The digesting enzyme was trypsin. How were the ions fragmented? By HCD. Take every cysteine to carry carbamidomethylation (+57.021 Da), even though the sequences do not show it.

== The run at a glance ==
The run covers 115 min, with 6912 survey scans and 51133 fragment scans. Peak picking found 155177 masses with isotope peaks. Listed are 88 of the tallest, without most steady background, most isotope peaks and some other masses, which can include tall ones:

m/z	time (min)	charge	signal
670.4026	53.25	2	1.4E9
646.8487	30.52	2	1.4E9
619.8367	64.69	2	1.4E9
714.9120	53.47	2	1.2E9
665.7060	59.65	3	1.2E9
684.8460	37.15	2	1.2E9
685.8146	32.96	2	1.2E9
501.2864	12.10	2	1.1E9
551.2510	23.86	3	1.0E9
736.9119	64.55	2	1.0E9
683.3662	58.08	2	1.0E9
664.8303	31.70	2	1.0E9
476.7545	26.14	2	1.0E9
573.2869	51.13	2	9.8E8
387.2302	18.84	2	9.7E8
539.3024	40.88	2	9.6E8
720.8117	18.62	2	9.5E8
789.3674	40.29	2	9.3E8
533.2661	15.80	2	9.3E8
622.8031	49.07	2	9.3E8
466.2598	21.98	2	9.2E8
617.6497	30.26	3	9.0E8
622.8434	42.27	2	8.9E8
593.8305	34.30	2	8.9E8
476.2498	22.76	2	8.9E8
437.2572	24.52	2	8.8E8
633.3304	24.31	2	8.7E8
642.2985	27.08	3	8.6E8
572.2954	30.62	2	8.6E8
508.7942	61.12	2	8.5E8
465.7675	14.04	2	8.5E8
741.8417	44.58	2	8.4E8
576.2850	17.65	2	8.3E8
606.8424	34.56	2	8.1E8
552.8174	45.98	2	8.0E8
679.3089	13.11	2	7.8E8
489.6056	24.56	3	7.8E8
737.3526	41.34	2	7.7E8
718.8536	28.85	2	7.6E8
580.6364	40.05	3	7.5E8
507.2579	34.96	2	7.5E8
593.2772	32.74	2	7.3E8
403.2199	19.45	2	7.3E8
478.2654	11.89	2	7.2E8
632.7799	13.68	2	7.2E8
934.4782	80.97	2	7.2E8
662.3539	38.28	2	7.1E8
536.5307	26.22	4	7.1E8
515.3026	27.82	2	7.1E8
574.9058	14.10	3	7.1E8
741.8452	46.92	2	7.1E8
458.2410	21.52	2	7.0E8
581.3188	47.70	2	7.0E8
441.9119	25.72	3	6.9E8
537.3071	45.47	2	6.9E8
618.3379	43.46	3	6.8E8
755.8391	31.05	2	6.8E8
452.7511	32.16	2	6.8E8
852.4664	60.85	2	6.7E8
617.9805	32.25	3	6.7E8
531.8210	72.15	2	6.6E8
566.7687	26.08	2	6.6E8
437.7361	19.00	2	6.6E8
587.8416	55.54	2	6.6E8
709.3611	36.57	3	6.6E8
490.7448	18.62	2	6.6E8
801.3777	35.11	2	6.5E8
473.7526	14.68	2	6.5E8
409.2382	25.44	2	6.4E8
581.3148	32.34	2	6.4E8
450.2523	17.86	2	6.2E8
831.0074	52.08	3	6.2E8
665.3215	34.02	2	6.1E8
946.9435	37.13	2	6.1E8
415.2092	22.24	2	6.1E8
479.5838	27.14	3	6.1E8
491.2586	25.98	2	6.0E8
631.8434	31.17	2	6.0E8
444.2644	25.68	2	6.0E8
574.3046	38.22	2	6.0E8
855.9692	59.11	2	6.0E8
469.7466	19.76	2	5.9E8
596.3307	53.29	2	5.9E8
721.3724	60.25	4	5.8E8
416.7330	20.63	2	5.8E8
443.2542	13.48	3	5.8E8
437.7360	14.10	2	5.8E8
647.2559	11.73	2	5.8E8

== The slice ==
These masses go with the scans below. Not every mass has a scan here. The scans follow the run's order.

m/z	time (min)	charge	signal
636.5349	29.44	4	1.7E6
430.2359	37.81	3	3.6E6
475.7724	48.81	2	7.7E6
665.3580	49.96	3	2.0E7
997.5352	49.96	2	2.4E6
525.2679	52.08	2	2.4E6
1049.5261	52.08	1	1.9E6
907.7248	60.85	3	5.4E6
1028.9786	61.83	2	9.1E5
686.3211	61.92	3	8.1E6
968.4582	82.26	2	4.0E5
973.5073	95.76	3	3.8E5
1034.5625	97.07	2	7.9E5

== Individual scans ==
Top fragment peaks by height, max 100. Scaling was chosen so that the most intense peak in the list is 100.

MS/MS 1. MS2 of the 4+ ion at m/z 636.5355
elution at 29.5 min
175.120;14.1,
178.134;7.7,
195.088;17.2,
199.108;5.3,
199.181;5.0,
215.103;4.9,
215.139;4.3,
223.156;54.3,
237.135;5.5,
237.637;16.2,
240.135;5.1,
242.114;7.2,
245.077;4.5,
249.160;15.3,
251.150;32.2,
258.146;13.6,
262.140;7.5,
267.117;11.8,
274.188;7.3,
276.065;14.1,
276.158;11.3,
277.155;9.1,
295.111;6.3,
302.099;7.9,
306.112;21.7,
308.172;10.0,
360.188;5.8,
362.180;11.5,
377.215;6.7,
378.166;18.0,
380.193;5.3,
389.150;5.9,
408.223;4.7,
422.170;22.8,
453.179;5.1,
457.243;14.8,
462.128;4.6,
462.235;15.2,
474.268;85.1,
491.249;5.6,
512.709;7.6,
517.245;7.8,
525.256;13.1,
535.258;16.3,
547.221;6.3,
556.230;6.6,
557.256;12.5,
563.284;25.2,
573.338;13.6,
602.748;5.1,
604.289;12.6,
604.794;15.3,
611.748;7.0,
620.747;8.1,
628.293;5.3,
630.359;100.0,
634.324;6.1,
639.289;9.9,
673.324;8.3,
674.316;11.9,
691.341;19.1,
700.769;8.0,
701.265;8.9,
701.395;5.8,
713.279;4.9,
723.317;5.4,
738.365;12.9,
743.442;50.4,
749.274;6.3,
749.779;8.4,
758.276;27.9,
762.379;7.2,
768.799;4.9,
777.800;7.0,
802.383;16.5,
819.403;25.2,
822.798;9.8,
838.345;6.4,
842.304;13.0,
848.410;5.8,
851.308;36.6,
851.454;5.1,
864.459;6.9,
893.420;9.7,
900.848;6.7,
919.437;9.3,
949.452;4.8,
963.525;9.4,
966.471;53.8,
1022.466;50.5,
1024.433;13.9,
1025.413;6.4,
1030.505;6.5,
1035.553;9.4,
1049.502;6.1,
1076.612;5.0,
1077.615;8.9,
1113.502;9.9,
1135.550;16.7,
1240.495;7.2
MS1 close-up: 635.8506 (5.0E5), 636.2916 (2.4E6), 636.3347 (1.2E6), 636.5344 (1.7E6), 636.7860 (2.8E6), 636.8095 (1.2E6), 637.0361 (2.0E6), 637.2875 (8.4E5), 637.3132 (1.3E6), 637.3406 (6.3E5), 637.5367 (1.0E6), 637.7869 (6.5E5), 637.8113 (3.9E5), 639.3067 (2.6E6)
What it could be:
1. TPYHHSDGESECDEGVLGVPTTR, probability 99%
Peak identities: y(6) 630.359, y(4) 474.268, y(7) 743.442, b(15)(2+) 851.308, b(13)(2+) 758.276, y(4)(2+) 237.637, y(4)-NH3 457.243, y(1) 175.120, y(5) 573.338, b(15)-H2O(2+) 842.304, b(14)(2+) 822.798, b(12)(2+) M+1 701.265, b(13)-H2O(2+) M+1 749.779, b(11)(2+) 620.747, b(12)(2+) 700.769, internal-DGE 302.099, b(9)(2+) 512.709, b(11) 1240.495, b(11)-H2O(2+) 611.748, y(3) 377.215, b(16)(2+) 900.848, b(10)(2+) 556.230, b(7) 838.345, b(10)-H2O(2+) 547.221, b(13)-H2O(2+) 749.274, y(3)-NH3 360.188, b(6) 723.317, b(2) 199.108, internal-CDEG 462.128

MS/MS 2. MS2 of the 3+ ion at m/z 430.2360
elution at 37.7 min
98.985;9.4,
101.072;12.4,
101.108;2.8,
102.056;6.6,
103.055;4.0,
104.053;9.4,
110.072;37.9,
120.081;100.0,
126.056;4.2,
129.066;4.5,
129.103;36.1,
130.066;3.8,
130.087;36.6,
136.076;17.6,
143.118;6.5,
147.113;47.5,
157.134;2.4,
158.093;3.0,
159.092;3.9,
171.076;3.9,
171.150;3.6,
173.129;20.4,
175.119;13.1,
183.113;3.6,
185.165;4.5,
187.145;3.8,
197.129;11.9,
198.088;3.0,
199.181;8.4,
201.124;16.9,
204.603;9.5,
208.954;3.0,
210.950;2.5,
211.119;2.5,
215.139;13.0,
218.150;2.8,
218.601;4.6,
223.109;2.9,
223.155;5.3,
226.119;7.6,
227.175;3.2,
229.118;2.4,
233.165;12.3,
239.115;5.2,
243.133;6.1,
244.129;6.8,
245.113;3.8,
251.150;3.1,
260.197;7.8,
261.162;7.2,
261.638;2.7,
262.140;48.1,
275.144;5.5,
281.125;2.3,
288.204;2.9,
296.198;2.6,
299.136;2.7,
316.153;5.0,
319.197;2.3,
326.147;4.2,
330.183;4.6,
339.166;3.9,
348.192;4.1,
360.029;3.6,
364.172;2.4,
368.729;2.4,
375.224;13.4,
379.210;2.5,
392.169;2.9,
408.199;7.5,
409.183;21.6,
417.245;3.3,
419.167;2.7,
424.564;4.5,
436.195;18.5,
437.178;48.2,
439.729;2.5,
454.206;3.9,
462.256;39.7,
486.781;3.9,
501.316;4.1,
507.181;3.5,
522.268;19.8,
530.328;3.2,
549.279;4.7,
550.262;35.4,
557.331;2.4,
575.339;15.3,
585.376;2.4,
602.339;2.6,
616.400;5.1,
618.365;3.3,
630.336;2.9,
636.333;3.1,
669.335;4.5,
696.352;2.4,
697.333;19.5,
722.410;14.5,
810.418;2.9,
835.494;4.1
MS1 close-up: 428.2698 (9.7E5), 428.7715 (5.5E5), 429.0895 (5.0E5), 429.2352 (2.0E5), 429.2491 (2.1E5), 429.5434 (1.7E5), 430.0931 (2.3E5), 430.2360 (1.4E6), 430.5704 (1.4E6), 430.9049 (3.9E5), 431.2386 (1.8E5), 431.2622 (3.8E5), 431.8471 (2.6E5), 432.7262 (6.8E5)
What it could be:
1. QSTHIFLSLDK, probability 99%
Peak identities: immonium F 120.081, b(4)-NH3 437.178, y(2) 262.140, y(1) 147.113, y(4) 462.256, immonium H 110.072, y(1)-NH3 130.087, y(1)-H2O 129.103, b(5)-NH3 550.262, internal-LS-CO 173.129, b(6)-NH3 697.333, b(4)-H2O 436.195, internal-LS 201.124, y(5) 575.339, y(6) 722.410, y(3) 375.224, a(1) 101.072, internal-IF-CO 233.165, internal-IF 261.162, y(2)-H2O 244.129, b(5)-H2O(2+) 275.144, internal-HI-CO 223.155, internal-TH 239.115, internal-SLD 316.153, b(5)-H2O 549.279, b(4)-H2O(2+) 218.601, internal-FLS-H2O 330.183, p-NH3(3+) 424.564, internal-STH 326.147, internal-FLS 348.192, y(7) 835.494, b(4) 454.206, y(8)(2+) 486.781, y(2)-NH3 245.113, internal-LS-H2O 183.113, internal-HI 251.150, b(2)-H2O 198.088, b(7)-NH3 810.418, immonium K 101.108, b(3)-H2O 299.136, internal-TH-CO 211.119, b(6)-H2O 696.352, y(5)-H2O 557.331, internal-LD 229.118

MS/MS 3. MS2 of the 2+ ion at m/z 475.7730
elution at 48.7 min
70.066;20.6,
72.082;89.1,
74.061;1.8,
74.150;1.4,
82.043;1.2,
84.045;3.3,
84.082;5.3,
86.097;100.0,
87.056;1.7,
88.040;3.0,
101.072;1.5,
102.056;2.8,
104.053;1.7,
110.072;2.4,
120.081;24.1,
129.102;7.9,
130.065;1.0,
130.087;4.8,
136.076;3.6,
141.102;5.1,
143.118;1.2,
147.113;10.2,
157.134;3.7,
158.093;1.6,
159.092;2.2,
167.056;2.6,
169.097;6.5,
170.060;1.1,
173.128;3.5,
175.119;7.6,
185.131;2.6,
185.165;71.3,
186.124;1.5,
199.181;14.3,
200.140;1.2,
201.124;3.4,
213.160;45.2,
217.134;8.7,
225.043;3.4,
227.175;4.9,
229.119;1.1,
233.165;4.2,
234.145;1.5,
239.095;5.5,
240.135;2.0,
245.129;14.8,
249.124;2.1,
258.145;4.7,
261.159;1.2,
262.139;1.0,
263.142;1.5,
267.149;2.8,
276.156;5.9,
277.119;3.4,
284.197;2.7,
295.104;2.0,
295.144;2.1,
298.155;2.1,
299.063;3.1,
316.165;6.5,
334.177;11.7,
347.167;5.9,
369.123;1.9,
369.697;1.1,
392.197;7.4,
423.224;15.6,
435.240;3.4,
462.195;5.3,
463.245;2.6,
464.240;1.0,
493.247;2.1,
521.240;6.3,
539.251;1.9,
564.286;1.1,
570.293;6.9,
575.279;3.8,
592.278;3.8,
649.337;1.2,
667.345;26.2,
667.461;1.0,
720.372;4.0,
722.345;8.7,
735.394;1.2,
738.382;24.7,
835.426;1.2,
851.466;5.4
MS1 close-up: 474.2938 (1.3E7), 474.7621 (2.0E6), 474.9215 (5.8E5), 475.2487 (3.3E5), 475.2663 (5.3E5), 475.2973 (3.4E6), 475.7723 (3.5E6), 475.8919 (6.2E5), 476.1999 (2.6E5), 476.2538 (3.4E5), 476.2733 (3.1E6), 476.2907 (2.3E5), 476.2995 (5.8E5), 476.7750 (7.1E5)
What it could be:
1. VLAPFFEK, probability 99%
Peak identities: immonium L/I 86.097, immonium V 72.082, a(2) 185.165, b(2) 213.160, y(5) 667.345, y(6) 738.382, immonium F 120.081, immonium P 70.066, y(3) 423.224, internal-PF 245.129, y(5)(2+) 334.177, y(1) 147.113, internal-PF-CO 217.134, y(1)-H2O 129.102, internal-PFF 392.197, y(4) 570.293, internal-AP 169.097, internal-APF 316.165, internal-PFFE 521.240, y(2) 276.156, y(7) 851.466, immonium K-NH3 84.082, internal-AP-CO 141.102, y(1)-NH3 130.087, y(2)-H2O 258.145, y(6)-H2O 720.372, internal-FE 277.119, immonium E-H2O 84.045, internal-FF-CO 267.149, immonium E 102.056, b(3) 284.197, internal-FE-CO 249.124, internal-FF 295.144, y(5)-H2O 649.337, y(6)(2+) 369.697

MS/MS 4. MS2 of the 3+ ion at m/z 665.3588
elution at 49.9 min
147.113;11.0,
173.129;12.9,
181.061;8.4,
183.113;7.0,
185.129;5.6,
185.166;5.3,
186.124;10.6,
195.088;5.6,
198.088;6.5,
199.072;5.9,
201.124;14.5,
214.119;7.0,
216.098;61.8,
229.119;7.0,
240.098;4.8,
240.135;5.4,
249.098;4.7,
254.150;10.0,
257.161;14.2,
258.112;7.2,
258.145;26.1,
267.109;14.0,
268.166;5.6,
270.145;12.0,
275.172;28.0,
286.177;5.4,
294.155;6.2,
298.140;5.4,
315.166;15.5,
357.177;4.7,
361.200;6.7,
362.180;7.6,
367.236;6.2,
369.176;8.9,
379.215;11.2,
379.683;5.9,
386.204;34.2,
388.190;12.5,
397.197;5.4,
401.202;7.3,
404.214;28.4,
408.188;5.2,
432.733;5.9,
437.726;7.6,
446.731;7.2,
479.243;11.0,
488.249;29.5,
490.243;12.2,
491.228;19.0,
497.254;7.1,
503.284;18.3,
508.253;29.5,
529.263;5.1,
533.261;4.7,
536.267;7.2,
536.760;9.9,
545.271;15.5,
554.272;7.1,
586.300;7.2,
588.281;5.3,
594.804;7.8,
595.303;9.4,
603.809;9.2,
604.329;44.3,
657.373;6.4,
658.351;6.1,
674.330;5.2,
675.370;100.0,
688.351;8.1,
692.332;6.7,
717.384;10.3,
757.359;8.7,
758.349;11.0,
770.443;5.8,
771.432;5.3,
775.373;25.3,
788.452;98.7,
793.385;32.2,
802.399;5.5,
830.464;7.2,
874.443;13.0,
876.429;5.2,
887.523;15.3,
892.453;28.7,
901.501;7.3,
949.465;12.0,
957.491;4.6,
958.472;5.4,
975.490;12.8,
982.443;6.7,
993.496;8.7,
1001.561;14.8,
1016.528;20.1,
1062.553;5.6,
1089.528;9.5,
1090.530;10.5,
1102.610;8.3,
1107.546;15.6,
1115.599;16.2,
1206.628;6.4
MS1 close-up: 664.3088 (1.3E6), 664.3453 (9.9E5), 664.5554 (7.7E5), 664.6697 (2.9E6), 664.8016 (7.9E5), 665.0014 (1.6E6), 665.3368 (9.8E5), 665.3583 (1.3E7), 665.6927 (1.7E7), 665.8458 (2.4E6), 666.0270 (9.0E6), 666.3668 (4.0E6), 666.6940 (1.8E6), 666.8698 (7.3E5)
What it could be:
1. QLHEPSTVTNVLATVEQK, probability 99%
Peak identities: y(6) 675.370, y(7) 788.452, internal-TN 216.098, y(5) 604.329, y(3)-H2O 386.204, b(7) 793.385, b(9)-H2O(2+) 488.249, b(4) 508.253, b(8) 892.453, y(3) 404.214, y(2) 275.172, y(2)-NH3 258.145, b(7)-H2O 775.373, b(4)-NH3 491.228, y(4) 503.284, b(10) 1107.546, internal-VTN 315.166, b(10)-H2O(2+) 545.271, y(8) 887.523, y(9) 1001.561, internal-TV 201.124, y(2)-H2O 257.161, internal-HE 267.109, b(8)-H2O 874.443, internal-TV-CO 173.129, b(9)-H2O 975.490, b(7)-H2O(2+) 388.190, b(4)-H2O 490.243, y(1) 147.113, internal-NV-CO 186.124, b(10)-NH3 1090.530, b(10)-H2O 1089.528, b(11)-NH3(2+) 595.303, b(11)(2+) 603.809, b(9) 993.496, y(10) 1102.610, b(11)-H2O(2+) 594.804, b(8)-H2O(2+) 437.726, b(3)-NH3 362.180, internal-ATVE 401.202, b(8)(2+) 446.731, b(9)(2+) 497.254, b(10)(2+) 554.272, internal-VE 229.119, internal-TV-H2O 183.113, internal-NV 214.119, b(3)-H2O 361.200, b(6) 692.332, internal-TN-H2O 198.088, b(11) 1206.628, b(5)-H2O(2+) 294.155, y(7)-H2O 770.443, internal-LAT-H2O 268.166, internal-LA 185.129, internal-LAT 286.177, b(7)(2+) 397.197, y(7)-NH3 771.432, b(5)-NH3 588.281, b(6)-H2O 674.330, internal-VEQ 357.177, internal-HE-H2O 249.098

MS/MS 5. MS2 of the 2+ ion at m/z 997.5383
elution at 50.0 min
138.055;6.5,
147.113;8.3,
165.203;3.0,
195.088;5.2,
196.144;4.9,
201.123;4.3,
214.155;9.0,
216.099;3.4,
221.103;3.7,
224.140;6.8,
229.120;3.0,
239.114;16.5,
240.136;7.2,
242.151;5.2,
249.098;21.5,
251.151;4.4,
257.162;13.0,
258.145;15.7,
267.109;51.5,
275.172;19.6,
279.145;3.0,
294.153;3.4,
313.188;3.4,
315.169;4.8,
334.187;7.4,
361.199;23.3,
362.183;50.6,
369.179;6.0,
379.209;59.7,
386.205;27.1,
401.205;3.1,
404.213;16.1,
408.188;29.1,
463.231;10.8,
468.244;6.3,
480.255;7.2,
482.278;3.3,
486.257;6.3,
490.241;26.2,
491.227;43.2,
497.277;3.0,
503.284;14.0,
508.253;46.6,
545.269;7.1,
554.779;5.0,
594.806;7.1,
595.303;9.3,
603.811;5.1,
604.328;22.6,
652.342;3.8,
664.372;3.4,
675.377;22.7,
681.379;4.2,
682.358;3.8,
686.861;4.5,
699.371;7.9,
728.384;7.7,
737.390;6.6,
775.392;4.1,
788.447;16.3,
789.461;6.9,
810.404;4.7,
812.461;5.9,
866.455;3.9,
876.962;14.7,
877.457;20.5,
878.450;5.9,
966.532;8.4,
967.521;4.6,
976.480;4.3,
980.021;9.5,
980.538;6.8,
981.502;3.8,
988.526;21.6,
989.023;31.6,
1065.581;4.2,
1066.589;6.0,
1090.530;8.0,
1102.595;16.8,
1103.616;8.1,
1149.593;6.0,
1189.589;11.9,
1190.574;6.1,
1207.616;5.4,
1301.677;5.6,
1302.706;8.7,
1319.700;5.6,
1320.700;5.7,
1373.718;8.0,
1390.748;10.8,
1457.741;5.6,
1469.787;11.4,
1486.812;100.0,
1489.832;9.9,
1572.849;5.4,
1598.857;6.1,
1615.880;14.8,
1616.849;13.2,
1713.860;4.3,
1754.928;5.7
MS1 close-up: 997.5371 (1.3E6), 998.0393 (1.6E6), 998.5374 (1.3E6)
The same neutral mass as scan 4, at another charge and at about the same time. The peaks in common include that scan's b(11)(2+), y(1), y(2), y(3), y(4), y(5), y(6) and y(7).
What it could be:
1. QLHEPSTVTNVLATVEQK, probability 99%
Peak identities: y(14) 1486.812, b(3) 379.209, internal-HE 267.109, b(3)-NH3 362.183, b(4) 508.253, b(4)-NH3 491.227, p-NH3(2+) 989.023, y(3)-H2O 386.205, b(4)-H2O 490.241, b(3)-H2O 361.199, y(6) 675.377, y(5) 604.328, p-H2O(2+) 988.526, internal-HE-H2O 249.098, y(16)(2+) M+1 877.457, y(2) 275.172, internal-HE-CO 239.114, y(7) 788.447, y(3) 404.213, y(2)-NH3 258.145, y(16)(2+) 876.962, y(4) 503.284, y(2)-H2O 257.162, b(11)-NH3 1189.589, y(14)-NH3 1469.787, b(13) 1390.748, b(11)-NH3(2+) 595.303, a(2) 214.155, y(1) 147.113, b(13)-NH3 1373.718, b(10)-NH3 1090.530, a(4) 480.255, b(11)-H2O(2+) 594.806, b(10)-H2O(2+) 545.269, b(2)-H2O 224.140, b(14)-H2O(2+) 737.390, y(4)-NH3 486.257, b(12) M+1 1320.700, b(12)-H2O 1301.677, b(12) 1319.700, b(15)-H2O 1572.849, b(2) 242.151, b(11)(2+) 603.811, internal-VTN 315.169, b(13)-H2O(2+) 686.861, internal-LH 251.151, b(9)-NH3 976.480, internal-TV 201.123, internal-TN 216.099, internal-ATVE 401.205, internal-VE 229.120

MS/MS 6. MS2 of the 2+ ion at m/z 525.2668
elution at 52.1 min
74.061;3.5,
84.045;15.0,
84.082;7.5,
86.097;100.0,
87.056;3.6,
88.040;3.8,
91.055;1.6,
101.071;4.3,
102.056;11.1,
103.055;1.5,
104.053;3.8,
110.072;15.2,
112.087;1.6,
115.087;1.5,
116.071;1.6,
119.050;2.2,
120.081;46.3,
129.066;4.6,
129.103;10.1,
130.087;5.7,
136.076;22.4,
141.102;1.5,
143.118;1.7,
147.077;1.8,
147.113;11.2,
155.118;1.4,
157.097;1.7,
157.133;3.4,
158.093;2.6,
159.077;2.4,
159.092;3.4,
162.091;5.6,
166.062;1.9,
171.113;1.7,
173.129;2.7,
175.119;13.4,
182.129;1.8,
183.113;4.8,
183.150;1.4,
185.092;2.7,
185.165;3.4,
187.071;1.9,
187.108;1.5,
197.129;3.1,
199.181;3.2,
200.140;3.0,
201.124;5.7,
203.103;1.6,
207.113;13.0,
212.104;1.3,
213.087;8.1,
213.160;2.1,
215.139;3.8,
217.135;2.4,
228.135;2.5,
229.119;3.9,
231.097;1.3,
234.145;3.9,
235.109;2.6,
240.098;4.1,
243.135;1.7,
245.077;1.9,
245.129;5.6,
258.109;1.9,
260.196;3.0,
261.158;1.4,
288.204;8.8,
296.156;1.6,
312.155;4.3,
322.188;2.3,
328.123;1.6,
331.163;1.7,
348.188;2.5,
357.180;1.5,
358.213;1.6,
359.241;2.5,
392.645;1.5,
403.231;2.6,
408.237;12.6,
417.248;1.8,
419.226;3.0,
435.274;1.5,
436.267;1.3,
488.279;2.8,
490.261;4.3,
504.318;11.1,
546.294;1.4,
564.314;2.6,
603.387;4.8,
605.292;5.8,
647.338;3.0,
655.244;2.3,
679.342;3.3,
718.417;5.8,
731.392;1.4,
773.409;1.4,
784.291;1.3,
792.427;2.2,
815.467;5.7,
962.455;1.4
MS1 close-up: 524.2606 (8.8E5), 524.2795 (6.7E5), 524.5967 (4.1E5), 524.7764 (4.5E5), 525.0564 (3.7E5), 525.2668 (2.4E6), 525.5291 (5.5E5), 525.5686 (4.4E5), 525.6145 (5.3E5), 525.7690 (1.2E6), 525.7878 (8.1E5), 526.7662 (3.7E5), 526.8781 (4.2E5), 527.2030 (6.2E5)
What it could be:
1. EQLDEIFR, probability 85%
2. none of these, probability 15%
Peak identities: immonium L/I 86.097, immonium F 120.081, immonium E-H2O 84.045, y(1) 175.119, a(1) 102.056, immonium Q 101.071, b(2)-H2O 240.098, immonium D 88.040, y(5) 679.342, y(1)-NH3 158.093, y(4) 564.314, y(2) 322.188, y(6) 792.427, b(2) 258.109, immonium R-NH3 112.087, y(3) 435.274, internal-QLD 357.180

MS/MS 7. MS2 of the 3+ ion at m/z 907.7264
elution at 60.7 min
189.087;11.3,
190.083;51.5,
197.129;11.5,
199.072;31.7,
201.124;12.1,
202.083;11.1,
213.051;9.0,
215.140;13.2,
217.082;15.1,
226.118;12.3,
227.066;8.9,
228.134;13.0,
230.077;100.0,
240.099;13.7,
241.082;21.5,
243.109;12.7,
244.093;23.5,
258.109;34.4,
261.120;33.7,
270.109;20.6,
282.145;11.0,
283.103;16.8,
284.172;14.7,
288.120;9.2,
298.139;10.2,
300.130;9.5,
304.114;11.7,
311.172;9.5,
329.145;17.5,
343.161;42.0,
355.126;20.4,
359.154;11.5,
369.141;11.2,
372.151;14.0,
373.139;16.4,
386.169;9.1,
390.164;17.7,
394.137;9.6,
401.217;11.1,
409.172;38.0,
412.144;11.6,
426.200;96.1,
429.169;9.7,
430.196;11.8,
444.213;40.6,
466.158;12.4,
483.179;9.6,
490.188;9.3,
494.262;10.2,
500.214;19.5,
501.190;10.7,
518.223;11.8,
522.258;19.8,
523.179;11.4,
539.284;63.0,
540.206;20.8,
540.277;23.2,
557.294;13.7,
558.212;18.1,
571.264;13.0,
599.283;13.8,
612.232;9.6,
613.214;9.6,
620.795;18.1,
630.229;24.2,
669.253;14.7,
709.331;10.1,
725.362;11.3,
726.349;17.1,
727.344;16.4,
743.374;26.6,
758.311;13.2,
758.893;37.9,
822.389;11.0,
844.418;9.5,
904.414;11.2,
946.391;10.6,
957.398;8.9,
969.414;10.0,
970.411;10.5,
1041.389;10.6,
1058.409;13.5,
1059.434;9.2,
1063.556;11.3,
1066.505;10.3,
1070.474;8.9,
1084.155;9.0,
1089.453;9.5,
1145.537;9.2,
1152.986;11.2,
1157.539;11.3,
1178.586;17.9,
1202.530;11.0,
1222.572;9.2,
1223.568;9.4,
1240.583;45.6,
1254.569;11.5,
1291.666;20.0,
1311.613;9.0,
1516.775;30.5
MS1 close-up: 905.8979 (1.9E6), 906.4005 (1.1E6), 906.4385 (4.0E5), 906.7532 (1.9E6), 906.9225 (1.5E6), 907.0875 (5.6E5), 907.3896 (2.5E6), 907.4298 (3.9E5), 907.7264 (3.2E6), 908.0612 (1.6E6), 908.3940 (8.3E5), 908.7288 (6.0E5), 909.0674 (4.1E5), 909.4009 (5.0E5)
What it could be: not identified
Some peaks fit a peptide that may have been co-isolated: DNLTLWTSDVGAEDQEQEGNQEAGN/3 at m/z 907.39, with y(2) 190.083, b(2) 230.077, y(3) 261.120, b(3) 343.161, y(4) 390.164, y(5) 518.223, b(5) 557.294, b(6) 743.374, b(7) 844.418, y(9) 946.391

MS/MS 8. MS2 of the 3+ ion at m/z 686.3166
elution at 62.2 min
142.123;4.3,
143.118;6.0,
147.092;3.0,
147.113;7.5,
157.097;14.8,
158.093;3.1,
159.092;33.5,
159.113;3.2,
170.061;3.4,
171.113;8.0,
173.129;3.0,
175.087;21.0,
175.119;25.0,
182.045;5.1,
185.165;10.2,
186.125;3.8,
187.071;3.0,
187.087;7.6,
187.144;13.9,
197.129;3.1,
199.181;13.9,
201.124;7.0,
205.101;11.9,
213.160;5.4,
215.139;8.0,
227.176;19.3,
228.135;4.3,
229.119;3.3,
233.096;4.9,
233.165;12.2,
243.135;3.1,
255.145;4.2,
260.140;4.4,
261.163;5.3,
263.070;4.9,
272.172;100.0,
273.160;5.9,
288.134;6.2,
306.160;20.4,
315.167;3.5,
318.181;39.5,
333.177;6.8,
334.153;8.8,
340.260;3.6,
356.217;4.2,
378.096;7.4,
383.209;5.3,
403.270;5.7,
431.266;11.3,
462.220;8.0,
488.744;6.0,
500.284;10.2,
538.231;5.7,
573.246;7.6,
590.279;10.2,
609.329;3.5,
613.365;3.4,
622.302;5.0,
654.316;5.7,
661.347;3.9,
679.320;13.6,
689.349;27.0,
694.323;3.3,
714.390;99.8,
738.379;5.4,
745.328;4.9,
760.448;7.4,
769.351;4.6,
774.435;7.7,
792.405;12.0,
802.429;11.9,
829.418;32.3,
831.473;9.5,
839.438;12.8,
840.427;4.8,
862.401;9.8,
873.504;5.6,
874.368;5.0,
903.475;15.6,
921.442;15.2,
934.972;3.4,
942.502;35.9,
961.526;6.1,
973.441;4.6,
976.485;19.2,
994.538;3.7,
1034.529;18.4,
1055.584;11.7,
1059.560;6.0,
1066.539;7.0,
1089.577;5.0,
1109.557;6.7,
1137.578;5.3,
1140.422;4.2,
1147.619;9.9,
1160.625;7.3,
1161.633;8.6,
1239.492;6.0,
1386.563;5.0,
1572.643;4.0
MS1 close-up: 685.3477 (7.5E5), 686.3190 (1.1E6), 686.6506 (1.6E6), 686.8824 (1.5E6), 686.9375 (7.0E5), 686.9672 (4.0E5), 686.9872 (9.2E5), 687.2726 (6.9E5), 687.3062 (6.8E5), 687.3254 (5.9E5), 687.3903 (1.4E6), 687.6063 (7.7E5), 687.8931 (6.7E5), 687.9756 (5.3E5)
What it could be:
1. FWSVDDSMIHTEYSALR, probability 90%
Peak identities: immonium W 159.092, y(1) 175.119, a(2) 306.160, y(8) 976.485, y(7) 839.438, y(15)(2+) 862.401, b(2) 334.153, y(8)(2+) 488.744, y(11)(2+) 654.316, y(6) 738.379, y(9) 1089.577, y(13)(2+) 769.351, y(5) 609.329, y(1)-NH3 158.093
Apparently also in the isolation window: GLFIIDPSQNLR/2 at m/z 686.88, with b(2) 171.113, b(3) 318.181, b(4) 431.266, y(6) 714.390, y(7) 829.418, y(8) 942.502, y(9) 1055.584

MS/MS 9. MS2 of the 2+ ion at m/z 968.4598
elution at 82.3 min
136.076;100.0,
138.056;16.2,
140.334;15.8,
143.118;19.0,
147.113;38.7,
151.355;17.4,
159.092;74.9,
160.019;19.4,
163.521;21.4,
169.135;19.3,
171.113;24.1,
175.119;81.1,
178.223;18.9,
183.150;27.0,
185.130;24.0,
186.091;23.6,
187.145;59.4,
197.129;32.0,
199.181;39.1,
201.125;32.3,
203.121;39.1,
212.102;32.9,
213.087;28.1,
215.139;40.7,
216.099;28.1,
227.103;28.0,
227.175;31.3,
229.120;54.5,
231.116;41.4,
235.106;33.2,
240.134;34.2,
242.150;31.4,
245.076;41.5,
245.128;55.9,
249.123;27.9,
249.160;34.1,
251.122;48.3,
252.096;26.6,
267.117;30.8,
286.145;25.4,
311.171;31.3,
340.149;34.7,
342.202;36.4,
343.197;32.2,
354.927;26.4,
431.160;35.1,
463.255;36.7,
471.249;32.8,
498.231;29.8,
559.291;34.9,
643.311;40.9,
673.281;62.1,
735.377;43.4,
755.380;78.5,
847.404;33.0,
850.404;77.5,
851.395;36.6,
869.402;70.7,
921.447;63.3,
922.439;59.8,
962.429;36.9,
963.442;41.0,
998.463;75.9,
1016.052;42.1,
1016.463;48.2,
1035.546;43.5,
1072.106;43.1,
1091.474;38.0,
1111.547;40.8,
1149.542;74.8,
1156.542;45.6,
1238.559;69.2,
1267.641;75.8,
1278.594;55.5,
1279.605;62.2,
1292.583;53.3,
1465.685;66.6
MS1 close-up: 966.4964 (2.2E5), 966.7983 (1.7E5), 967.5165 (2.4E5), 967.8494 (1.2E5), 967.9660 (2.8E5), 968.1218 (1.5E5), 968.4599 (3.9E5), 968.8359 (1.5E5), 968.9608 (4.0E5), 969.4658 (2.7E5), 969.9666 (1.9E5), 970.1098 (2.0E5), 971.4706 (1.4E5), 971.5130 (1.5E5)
What it could be:
1. LLDEWEDLADQFDAVR isolated at M+1, probability 99%
Peak identities: y(1) 175.119, y(7) 850.404, immonium W 159.092, y(10) 1149.542, y(8) 921.447, y(11) M+1 1279.605, y(11) 1278.594, y(6) 735.377, a(2) 199.181, b(3) 342.202, b(4) 471.249, b(2) 227.175

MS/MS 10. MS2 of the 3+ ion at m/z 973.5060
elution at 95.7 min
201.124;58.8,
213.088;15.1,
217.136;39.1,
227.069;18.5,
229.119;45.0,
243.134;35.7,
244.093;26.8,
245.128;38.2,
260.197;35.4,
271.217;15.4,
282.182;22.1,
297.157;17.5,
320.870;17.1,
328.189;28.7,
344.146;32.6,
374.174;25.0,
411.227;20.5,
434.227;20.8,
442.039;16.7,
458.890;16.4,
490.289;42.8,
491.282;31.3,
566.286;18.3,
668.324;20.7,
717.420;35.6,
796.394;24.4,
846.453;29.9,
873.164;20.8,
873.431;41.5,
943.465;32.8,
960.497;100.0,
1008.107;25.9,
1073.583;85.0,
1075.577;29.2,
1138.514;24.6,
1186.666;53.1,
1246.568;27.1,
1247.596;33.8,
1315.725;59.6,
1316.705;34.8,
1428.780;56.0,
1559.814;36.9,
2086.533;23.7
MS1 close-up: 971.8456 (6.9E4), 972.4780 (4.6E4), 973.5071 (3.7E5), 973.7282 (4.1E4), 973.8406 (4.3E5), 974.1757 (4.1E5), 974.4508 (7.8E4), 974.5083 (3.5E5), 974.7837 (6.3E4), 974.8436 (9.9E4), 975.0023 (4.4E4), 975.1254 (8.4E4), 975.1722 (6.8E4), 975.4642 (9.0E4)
What it could be:
1. EVVTNSEISETGIMIEILNENLTEIK, probability 99%
Peak identities: y(8) 960.497, y(9) 1073.583, y(11) 1315.725, a(2) 201.124, y(12) 1428.780, y(10) 1186.666, b(2) 229.119, y(4) 490.289, y(13) 1559.814, internal-EI 243.134, y(6) 717.420, y(2) 260.197, y(8)-NH3 943.465, y(7) 846.453, b(3) 328.189, b(12) 1246.568, internal-NE 244.093, internal-MIE 374.174, b(4)-H2O 411.227

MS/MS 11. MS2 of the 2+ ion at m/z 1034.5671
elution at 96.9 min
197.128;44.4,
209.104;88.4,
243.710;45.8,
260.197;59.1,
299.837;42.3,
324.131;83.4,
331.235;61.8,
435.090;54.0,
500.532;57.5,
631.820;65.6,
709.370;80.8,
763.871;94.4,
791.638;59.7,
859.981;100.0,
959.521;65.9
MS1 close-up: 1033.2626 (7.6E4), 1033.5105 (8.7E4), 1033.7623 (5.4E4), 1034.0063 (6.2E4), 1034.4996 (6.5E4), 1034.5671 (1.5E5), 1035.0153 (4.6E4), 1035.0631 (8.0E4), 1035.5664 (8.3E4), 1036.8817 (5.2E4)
What it could be:
1. HADASGELTALLTNMLVAIK, probability 60%
2. none of these, probability 40%
Peak identities: b(2) 209.104, b(3) 324.131, b(13)-H2O(2+) 631.820, y(3) 331.235, y(2) 260.197

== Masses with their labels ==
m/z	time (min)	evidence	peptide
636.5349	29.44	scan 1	TPYHHSDGESECDEGVLGVPTTR
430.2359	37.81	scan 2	QSTHIFLSLDK
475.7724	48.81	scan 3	VLAPFFEK
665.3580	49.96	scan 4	QLHEPSTVTNVLATVEQK
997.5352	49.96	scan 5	QLHEPSTVTNVLATVEQK
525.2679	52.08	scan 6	EQLDEIFR
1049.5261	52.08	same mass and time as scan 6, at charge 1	EQLDEIFR
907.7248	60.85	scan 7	unknown
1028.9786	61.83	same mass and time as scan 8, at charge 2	FWSVDDSMIHTEYSALR
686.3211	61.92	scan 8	FWSVDDSMIHTEYSALR
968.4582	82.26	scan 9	LLDEWEDLADQFDAVR isolated at M+1
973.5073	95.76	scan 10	EVVTNSEISETGIMIEILNENLTEIK
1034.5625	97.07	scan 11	HADASGELTALLTNMLVAIK (uncertain)